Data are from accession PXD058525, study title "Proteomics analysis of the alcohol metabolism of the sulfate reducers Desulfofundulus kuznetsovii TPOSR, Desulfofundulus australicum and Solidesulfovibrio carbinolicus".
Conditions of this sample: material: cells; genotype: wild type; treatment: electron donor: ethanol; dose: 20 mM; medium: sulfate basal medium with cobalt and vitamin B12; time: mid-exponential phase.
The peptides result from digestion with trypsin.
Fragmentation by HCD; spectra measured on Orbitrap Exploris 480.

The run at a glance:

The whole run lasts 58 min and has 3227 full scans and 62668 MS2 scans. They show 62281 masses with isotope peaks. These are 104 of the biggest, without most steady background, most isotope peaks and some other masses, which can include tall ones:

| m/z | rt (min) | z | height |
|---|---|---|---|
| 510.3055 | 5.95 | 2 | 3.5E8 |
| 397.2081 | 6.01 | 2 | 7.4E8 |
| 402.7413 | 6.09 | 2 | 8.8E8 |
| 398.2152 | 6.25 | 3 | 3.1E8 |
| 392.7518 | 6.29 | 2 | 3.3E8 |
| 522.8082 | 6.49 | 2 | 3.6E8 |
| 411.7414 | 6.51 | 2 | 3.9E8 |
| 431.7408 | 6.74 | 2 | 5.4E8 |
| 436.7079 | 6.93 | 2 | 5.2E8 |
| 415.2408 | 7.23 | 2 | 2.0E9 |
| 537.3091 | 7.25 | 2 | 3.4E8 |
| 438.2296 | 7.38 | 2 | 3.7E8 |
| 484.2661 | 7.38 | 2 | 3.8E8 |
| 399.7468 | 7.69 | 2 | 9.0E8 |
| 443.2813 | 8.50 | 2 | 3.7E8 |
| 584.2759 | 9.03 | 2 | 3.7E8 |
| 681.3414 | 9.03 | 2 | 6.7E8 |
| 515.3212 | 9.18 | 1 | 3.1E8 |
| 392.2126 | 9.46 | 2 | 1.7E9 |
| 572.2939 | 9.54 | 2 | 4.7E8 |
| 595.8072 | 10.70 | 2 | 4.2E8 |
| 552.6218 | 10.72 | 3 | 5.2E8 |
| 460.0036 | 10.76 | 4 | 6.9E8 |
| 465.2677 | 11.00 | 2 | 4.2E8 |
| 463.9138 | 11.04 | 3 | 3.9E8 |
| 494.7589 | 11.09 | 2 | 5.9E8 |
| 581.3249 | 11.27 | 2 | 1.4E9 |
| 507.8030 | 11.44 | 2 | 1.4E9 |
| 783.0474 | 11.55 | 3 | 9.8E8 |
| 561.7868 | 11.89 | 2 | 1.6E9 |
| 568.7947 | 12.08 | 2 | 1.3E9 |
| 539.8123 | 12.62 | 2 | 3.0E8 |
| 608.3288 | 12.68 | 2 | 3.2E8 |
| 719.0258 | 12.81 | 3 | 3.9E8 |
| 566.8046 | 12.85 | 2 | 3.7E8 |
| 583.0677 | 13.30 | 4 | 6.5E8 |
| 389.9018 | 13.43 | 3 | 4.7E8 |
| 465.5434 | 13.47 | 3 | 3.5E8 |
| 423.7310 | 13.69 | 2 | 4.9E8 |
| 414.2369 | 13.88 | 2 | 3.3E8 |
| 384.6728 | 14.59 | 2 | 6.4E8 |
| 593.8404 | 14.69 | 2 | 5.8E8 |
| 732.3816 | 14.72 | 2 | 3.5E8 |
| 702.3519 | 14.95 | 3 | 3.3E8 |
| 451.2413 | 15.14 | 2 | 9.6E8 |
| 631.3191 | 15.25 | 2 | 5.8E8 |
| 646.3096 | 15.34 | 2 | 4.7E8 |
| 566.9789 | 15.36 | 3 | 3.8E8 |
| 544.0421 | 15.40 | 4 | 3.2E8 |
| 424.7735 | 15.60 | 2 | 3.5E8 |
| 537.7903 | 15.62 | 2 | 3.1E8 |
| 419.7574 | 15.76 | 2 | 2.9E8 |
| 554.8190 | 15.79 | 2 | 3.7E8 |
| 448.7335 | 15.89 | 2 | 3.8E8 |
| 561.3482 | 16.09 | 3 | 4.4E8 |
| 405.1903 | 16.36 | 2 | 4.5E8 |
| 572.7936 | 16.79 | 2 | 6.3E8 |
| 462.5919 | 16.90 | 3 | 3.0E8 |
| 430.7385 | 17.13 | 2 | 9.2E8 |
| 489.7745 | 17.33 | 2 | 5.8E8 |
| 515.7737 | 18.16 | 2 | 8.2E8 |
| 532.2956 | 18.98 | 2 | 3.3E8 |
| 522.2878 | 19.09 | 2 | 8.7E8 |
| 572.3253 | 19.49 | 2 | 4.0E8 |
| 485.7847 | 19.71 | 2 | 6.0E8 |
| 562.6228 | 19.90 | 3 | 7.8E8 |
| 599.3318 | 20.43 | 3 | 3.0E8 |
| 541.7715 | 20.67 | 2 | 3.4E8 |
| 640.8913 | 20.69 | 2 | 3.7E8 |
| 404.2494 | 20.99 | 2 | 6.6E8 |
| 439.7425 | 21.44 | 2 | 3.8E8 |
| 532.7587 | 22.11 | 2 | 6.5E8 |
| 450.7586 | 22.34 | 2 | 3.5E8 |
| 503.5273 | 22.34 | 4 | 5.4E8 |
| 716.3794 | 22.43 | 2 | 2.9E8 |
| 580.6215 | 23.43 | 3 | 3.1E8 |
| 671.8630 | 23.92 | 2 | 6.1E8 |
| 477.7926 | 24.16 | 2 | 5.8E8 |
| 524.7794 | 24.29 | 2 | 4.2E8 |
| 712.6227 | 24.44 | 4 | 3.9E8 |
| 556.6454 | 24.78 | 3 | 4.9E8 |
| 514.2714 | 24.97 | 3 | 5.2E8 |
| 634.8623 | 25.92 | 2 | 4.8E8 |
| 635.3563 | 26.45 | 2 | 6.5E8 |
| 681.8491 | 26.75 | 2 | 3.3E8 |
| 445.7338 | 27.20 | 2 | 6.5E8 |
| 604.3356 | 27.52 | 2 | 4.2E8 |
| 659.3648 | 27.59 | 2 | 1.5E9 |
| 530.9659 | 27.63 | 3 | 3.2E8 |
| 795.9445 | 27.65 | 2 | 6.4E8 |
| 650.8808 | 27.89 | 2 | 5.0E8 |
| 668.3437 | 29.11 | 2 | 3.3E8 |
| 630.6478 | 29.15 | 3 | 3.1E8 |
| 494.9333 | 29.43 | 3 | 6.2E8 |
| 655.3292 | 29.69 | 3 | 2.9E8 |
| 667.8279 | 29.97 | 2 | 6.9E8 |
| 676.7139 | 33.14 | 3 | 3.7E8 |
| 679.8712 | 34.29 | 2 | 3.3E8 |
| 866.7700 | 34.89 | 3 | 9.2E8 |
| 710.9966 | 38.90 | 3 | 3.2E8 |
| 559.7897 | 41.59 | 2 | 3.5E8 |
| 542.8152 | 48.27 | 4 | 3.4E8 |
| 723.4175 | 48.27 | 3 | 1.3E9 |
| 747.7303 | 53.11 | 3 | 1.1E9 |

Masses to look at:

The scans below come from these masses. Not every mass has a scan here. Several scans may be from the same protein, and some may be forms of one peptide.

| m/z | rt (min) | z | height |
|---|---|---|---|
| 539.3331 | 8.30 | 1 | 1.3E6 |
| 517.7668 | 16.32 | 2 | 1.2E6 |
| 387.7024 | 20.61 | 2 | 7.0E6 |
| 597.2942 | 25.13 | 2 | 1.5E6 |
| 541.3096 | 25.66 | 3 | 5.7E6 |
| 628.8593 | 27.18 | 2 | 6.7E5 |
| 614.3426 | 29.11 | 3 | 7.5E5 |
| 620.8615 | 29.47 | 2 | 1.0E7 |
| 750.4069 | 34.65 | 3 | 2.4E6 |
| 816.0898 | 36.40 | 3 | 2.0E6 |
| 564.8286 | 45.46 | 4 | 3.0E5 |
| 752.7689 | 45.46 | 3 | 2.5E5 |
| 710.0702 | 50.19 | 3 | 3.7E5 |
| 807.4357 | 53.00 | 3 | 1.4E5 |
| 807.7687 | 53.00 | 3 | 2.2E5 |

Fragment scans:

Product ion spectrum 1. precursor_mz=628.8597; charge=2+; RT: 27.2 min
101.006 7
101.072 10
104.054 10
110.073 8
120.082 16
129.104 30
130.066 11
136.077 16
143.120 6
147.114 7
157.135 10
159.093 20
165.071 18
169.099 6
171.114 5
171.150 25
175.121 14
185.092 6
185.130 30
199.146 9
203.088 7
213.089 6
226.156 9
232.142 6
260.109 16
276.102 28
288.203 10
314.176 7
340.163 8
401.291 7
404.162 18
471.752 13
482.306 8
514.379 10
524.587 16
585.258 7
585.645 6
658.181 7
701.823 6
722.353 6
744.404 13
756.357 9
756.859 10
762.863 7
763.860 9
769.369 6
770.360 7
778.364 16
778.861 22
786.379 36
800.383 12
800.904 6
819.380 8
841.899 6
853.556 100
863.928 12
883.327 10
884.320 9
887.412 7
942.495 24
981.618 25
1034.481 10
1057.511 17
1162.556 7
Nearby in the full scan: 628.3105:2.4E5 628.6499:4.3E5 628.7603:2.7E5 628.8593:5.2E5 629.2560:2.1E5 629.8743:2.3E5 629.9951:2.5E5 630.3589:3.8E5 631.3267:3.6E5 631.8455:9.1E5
Peptide matches:
- M[Oxidation]QQPEIILIR (confident, 99%)
Source protein: Phosphoserine phosphatase (serB, A0A4P6HI37, Solidesulfovibrio carbinolicus)
Fragment annotation: y(1) = 175.12, y(2) = 288.20, y(3) = 401.29, y(4) = 514.38, y(7) = 853.56, y(8) = 981.62, b(2) = 276.10, b(3) = 404.16, y(8)-H2O^2+ = 482.31, b(3)-CH4SO = 340.16, Imm-Q = 101.07, Imm-M = 104.05

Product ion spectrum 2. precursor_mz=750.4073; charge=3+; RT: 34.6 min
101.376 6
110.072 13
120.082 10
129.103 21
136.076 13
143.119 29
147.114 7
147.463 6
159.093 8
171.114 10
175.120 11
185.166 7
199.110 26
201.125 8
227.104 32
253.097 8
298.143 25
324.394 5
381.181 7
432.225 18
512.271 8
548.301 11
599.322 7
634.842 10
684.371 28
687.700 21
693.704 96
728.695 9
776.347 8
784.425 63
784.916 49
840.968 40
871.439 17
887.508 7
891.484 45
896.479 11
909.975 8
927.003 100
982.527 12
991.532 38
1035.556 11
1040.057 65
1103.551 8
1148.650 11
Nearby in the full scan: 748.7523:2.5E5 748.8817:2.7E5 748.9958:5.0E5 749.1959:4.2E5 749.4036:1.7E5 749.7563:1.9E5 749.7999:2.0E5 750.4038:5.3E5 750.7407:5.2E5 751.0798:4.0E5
Peptide matches:
- GLPEATLAEVAGRIPLNDGAER (confident, 99%)
Source protein: Phosphoserine phosphatase (serB, A0A4P6HI37, Solidesulfovibrio carbinolicus)
Fragment annotation: y(1) = 175.12, y(4) = 432.23, y(8) = 871.44, y(11)^2+ = 599.32, y(12)^2+ = 634.84, y(13)^2+ = 684.37, y(15)^2+ = 784.43, y(16)^2+ = 840.97, y(17)^2+ = 891.48, y(18)^2+ = 927.00, y(19)^2+ = 991.53, y(20)^2+ = 1040.06, y(20)^3+ = 693.70, b(2) = 171.11, y(19)-H2O^2+ = 982.53, a(2) = 143.12, int PE-CO = 199.11, int PE = 227.10, int PEA = 298.14, int PEATL = 512.27

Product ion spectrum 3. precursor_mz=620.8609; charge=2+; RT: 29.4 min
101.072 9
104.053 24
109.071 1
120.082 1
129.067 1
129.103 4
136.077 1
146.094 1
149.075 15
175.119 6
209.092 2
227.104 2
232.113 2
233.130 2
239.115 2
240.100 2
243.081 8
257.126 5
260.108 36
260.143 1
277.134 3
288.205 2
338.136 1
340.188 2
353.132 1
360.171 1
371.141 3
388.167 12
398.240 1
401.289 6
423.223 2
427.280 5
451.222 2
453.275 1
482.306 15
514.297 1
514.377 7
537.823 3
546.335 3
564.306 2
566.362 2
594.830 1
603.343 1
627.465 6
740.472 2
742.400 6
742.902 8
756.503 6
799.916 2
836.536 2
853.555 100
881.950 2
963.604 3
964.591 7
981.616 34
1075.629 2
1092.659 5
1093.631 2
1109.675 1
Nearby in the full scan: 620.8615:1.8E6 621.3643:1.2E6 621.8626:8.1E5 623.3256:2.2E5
Against scan 1, the neutral mass is about 16.00 Da lighter. Recurring here: scan 1's y(1), y(2), y(3), y(4), y(7) and y(8). Moved by the same mass: scan 1's b(2) to 260.11, b(3) to 388.17.
Peptide matches:
- MQQPEIILIR (confident, 99%)
Source protein: Phosphoserine phosphatase (serB, A0A4P6HI37, Solidesulfovibrio carbinolicus)
Fragment annotation: y(1) = 175.12, y(2) = 288.21, y(3) = 401.29, y(4) = 514.38, y(5) = 627.47, y(6) = 756.50, y(7) = 853.56, y(7)^2+ = 427.28, y(8) = 981.62, y(9) = 1109.68, b(2) = 260.11, b(3) = 388.17, y(7)-NH3 = 836.54, y(8)-H2O = 963.60, y(8)-NH3 = 964.59, y(8)-H2O^2+ = 482.31, y(9)-H2O^2+ = 546.34, b(2)-NH3 = 243.08, b(3)-NH3 = 371.14, a(2) = 232.11, a(3) = 360.17, int PE-H2O = 209.09, int PE = 227.10, int QQ = 257.13, int PEI = 340.19, int PEII = 453.28, int PEIIL = 566.36, Imm-Q = 101.07, Imm-M = 104.05

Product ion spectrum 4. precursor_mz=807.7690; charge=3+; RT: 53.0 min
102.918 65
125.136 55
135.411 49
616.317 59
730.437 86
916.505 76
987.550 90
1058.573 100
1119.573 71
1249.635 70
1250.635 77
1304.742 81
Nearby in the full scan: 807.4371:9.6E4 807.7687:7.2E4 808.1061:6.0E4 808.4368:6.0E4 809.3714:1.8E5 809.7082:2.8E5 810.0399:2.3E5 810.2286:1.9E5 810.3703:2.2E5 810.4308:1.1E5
Peptide matches:
- RLVAFDMDSTLIAAEVIDELAK picked at isotope +1 (possible, 60%)
Source protein: Phosphoserine phosphatase (serB, A0A4P6HI37, Solidesulfovibrio carbinolicus), if the peptide is right
Fragment annotation: y(8) = 916.51, y(9) = 987.55, y(10) = 1058.57, b(11) = 1249.64, b(11)-H2O^2+ = 616.32, b(11) 13C = 1250.64

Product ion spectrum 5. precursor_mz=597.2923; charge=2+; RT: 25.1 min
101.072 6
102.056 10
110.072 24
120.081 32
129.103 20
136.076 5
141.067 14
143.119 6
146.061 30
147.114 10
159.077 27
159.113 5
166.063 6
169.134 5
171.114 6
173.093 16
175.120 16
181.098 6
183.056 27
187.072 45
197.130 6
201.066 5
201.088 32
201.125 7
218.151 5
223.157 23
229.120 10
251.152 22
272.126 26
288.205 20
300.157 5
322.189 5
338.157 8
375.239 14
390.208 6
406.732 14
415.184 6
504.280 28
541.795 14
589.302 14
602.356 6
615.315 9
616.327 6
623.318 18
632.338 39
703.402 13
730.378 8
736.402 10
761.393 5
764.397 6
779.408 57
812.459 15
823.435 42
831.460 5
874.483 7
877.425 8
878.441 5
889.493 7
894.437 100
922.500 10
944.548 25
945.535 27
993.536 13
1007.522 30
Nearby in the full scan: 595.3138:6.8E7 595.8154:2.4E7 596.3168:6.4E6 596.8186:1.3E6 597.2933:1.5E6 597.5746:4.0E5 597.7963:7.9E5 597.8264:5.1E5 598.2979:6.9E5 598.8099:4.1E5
Peptide matches:
- GEIDFQESLR (probable, 90%)
Source protein: Phosphoserine phosphatase (serB, A0A4P6HI37, Solidesulfovibrio carbinolicus)
Fragment annotation: y(1) = 175.12, y(2) = 288.21, y(3) = 375.24, y(4) = 504.28, y(5) = 632.34, y(6) = 779.41, y(6)^2+ = 390.21, y(7) = 894.44, y(8) = 1007.52, b(2) = 187.07, b(3) = 300.16, b(4) = 415.18, y(5)-NH3 = 615.32, y(6)-H2O = 761.39, a(2) = 159.08, int SL = 201.13, int ID = 229.12, Imm-Q = 101.07, Imm-E = 102.06, Imm-F = 120.08

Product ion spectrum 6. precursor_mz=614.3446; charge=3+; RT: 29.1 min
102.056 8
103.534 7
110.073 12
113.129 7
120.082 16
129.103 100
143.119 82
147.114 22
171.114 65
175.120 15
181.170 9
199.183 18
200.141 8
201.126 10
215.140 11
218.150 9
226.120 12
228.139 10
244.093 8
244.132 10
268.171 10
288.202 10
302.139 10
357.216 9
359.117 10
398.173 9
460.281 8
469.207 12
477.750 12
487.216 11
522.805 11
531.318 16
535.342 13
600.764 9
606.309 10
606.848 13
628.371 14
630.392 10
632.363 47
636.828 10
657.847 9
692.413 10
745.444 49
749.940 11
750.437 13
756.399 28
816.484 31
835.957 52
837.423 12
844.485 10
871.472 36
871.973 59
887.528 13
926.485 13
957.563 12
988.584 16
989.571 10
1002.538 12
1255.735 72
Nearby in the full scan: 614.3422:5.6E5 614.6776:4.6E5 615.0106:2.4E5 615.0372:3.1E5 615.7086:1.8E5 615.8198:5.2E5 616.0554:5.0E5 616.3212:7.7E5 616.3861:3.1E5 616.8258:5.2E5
Peptide matches:
- VAGDDKPGLTAAITAELAK (confident, 99%)
Source protein: Phosphoserine phosphatase (serB, A0A4P6HI37, Solidesulfovibrio carbinolicus)
Fragment annotation: y(1) = 147.11, y(2) = 218.15, y(4) = 460.28, y(5) = 531.32, y(6) = 632.36, y(7) = 745.44, y(8) = 816.48, y(9) = 887.53, y(10) = 988.58, y(13) = 1255.74, y(13)^2+ = 628.37, y(14)^2+ = 692.41, y(15)^2+ = 749.94, y(17)^2+ = 835.96, y(18)^2+ = 871.47, b(2) = 171.11, b(3) = 228.14, b(10)^2+ = 477.75, y(1)-H2O = 129.10, y(2)-NH3 = 201.13, a(2) = 143.12, a(3) = 200.14, int LT = 215.14, int AGD = 244.09, int DK = 244.13, int TAE = 302.14, int LTAA = 357.22, Imm-E = 102.06, y(15)^2+ 13C = 750.44, y(18)^2+ 13C = 871.97

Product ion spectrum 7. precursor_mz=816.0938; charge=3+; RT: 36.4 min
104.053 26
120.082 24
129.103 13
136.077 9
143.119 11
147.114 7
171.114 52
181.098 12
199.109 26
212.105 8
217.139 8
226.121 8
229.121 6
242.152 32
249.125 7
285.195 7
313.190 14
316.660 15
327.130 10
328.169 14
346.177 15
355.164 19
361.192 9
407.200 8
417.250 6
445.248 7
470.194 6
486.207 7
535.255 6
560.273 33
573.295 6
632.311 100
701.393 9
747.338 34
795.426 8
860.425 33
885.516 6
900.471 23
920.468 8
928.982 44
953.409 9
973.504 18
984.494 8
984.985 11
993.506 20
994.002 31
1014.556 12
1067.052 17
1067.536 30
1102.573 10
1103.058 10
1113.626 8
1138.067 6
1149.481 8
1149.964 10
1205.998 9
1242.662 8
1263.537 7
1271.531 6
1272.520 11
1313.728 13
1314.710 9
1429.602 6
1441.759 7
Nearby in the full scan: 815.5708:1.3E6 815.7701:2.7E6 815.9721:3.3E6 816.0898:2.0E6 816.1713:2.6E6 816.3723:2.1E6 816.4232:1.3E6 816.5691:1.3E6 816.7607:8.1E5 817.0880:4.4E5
Peptide matches:
- VAAAFEGPNFQAEVEALKNHFR picked at isotope +1 (probable, 90%)
Source protein: Aldo/keto reductase (C3Y92_07475, A0A4P6HKP2, Solidesulfovibrio carbinolicus)
Fragment annotation: y(4) = 573.30, y(5) = 701.39, y(7) = 885.52, y(8) = 1014.56, y(9) = 1113.63, y(10) = 1242.66, y(12) = 1441.76, y(15)^2+ = 900.47, y(16)^2+ = 928.98, y(17)^2+ = 993.51, y(18)^2+ = 1067.05, y(19)^2+ = 1102.57, y(20)^2+ = 1138.07, b(2) = 171.11, b(3) = 242.15, b(4) = 313.19, b(19)^2+ = 994.00, y(16)-NH3^2+ = 920.47, y(17)-H2O^2+ = 984.49, a(2) = 143.12, a(4) = 285.20, int AAAF = 361.19, Imm-F = 120.08

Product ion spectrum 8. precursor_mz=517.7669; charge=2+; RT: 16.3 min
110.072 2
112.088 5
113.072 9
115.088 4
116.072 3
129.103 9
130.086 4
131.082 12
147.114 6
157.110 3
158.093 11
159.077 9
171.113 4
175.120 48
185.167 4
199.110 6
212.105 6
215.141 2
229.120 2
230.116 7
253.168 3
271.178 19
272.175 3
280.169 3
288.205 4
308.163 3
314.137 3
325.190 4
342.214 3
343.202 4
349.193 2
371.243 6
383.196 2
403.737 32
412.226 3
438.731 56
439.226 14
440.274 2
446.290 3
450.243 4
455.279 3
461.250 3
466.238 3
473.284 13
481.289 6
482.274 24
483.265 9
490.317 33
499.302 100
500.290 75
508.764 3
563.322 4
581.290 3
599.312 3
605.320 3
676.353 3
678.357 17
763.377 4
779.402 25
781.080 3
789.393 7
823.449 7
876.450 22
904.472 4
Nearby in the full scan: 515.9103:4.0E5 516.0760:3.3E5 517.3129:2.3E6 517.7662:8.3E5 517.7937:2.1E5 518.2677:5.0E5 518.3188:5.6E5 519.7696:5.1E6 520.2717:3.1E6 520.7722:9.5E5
Peptide matches:
- GTPTDLTAMK (confident, 99%)
Source protein: Phosphoserine phosphatase (serB, A0A4P6HI37, Solidesulfovibrio carbinolicus)
Fragment annotation: y(1) = 147.11, y(3) = 349.19, y(4) = 450.24, y(5) = 563.32, y(6) = 678.36, y(7) = 779.40, y(8) = 876.45, y(8)^2+ = 438.73, b(2) = 159.08, y(1)-H2O = 129.10, y(1)-NH3 = 130.09, a(2) = 131.08, p-H2O^2+ = 508.76, int PTD = 314.14

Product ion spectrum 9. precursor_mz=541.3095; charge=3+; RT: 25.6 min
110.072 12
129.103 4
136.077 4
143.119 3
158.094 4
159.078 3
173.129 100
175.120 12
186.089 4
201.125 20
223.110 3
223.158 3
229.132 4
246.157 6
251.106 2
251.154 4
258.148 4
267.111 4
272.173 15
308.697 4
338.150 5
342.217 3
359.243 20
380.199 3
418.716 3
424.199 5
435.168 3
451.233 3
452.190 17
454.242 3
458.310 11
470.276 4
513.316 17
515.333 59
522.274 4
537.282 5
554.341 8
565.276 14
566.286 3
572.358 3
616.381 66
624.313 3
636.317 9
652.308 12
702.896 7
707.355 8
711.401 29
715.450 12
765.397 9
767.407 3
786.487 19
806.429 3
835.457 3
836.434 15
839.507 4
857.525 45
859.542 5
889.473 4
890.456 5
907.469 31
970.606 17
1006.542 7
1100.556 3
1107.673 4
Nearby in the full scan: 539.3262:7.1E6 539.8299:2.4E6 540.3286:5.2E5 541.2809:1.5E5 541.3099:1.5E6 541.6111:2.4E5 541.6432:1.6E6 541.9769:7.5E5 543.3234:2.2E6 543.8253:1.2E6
Peptide matches:
- SLNAEHIAAVTGVIAR (confident, 99%)
Source protein: Phosphoserine phosphatase (serB, A0A4P6HI37, Solidesulfovibrio carbinolicus)
Fragment annotation: y(1) = 175.12, y(2) = 246.16, y(3) = 359.24, y(4) = 458.31, y(5) = 515.33, y(6) = 616.38, y(6)^2+ = 308.70, y(7) = 715.45, y(8) = 786.49, y(9) = 857.53, y(10) = 970.61, y(11) = 1107.67, y(11)^2+ = 554.34, y(14)^2+ = 711.40, b(2) = 201.13, b(6) = 652.31, b(7) = 765.40, b(8) = 836.43, b(8)^2+ = 418.72, b(9) = 907.47, b(9)^2+ = 454.24, b(10) = 1006.54, y(1)-NH3 = 158.09, y(2)-NH3 = 229.13, y(3)-NH3 = 342.22, y(9)-H2O = 839.51, a(2) = 173.13, a(6) = 624.31, int TG = 159.08, int NA = 186.09, int HI-CO = 223.16, int HI = 251.15, int VTG = 258.15, int EH = 267.11, int AEH = 338.15, int AEHI = 451.23, int NAEH = 452.19, Imm-H = 110.07

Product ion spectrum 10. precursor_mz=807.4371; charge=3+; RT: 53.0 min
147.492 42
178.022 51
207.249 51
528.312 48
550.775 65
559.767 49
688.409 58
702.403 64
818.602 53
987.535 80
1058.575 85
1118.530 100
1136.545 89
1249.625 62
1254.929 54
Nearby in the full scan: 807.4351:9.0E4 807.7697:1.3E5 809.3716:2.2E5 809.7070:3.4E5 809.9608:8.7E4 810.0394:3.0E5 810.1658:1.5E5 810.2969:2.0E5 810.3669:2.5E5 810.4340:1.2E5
Peptide matches:
- RLVAFDMDSTLIAAEVIDELAK (possible, 60%)
Source protein: Phosphoserine phosphatase (serB, A0A4P6HI37, Solidesulfovibrio carbinolicus), if the peptide is right
Fragment annotation: y(9) = 987.54, y(10) = 1058.58, b(6) = 702.40, b(10) = 1136.55, b(11) = 1249.63, b(10)-H2O = 1118.53, b(10)-H2O^2+ = 559.77

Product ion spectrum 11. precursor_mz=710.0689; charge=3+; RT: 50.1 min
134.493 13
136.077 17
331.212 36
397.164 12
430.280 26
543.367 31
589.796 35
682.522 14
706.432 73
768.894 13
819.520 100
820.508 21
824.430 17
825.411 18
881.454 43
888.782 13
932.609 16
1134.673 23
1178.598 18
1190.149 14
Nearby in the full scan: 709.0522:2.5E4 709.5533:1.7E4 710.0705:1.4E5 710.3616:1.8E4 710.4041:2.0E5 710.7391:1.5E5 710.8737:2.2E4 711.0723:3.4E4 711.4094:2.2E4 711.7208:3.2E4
Peptide matches:
- GAGHSISTLGLDSILYLVGVR (probable, 90%)
Source protein: Phosphoserine phosphatase (serB, A0A4P6HI37, Solidesulfovibrio carbinolicus)
Fragment annotation: y(3) = 331.21, y(4) = 430.28, y(5) = 543.37, y(6) = 706.43, y(7) = 819.52, y(8) = 932.61, y(10) = 1134.67, b(9) = 824.43, b(10) = 881.45, b(13)-H2O = 1178.60, b(13)-H2O^2+ = 589.80, Imm-Y = 136.08

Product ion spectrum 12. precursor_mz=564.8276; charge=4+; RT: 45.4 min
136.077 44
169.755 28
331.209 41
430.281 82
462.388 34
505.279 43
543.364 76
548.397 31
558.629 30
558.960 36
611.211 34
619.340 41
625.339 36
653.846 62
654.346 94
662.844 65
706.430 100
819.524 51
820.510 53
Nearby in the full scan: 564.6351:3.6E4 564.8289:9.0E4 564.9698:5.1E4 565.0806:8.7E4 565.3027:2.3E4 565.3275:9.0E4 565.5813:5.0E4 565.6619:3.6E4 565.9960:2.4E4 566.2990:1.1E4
Against scan 11, the neutral mass is about 128.10 Da heavier. Recurring here: that scan's y(3), y(4), y(5), y(6) and y(7).
Peptide matches:
- KGAGHSISTLGLDSILYLVGVR (probable, 90%)
Source protein: Phosphoserine phosphatase (serB, A0A4P6HI37, Solidesulfovibrio carbinolicus)
Fragment annotation: y(3) = 331.21, y(4) = 430.28, y(5) = 543.36, y(6) = 706.43, y(7) = 819.52, b(11)^2+ = 505.28, b(13)^2+ = 619.34, b(14)^2+ = 662.84, b(14)-H2O^2+ = 653.85, b(14)-NH3^2+ = 654.35, Imm-Y = 136.08

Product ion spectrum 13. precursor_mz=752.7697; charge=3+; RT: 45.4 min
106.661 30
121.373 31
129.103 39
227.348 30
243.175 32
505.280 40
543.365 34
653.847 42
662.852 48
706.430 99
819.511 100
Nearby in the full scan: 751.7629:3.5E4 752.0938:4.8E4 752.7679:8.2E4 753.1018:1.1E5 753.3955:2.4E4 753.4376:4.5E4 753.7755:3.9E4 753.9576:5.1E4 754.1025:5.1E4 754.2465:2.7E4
Same neutral mass as scan 12, in a different charge state and at about the same time. Recurring here: that scan's b(11)^2+, b(14)^2+, y(5), y(6) and y(7).
Peptide matches:
- KGAGHSISTLGLDSILYLVGVR (possible, 60%)
Source protein: Phosphoserine phosphatase (serB, A0A4P6HI37, Solidesulfovibrio carbinolicus), if the peptide is right
Fragment annotation: y(5) = 543.37, y(6) = 706.43, y(7) = 819.51, b(11)^2+ = 505.28, b(14)^2+ = 662.85, b(14)-H2O^2+ = 653.85

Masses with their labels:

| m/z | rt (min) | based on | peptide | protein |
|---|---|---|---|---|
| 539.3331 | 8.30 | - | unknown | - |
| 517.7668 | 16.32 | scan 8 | GTPTDLTAMK | serB |
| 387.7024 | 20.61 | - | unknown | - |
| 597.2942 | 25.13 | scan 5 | GEIDFQESLR | serB |
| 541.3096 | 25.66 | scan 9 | SLNAEHIAAVTGVIAR | serB |
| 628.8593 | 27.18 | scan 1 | M[Oxidation]QQPEIILIR | serB |
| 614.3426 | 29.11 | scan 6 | VAGDDKPGLTAAITAELAK | serB |
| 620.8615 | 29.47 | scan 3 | MQQPEIILIR | serB |
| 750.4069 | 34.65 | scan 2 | GLPEATLAEVAGRIPLNDGAER | serB |
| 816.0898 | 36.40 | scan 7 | VAAAFEGPNFQAEVEALKNHFR picked at isotope +1 | Aldo/keto reductase (A0A4P6HKP2) |
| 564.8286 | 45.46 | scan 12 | KGAGHSISTLGLDSILYLVGVR | serB |
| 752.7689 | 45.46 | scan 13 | KGAGHSISTLGLDSILYLVGVR (uncertain) | serB, if the peptide is right |
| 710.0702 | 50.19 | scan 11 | GAGHSISTLGLDSILYLVGVR | serB |
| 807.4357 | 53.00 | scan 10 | RLVAFDMDSTLIAAEVIDELAK (uncertain) | serB, if the peptide is right |
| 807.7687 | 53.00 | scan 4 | RLVAFDMDSTLIAAEVIDELAK picked at isotope +1 (uncertain) | serB, if the peptide is right |

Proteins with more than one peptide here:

- Scans 1, 2, 3, 5, 6, 8, 9, 11 and 12: 8 peptides of Phosphoserine phosphatase (serB, A0A4P6HI37, Solidesulfovibrio carbinolicus). These scans cover residues 1-29, 108-123, 157-166, 232-241, 249-270 and 379-400 of its 406 residues. Scans 4, 10 and 13 may belong here too.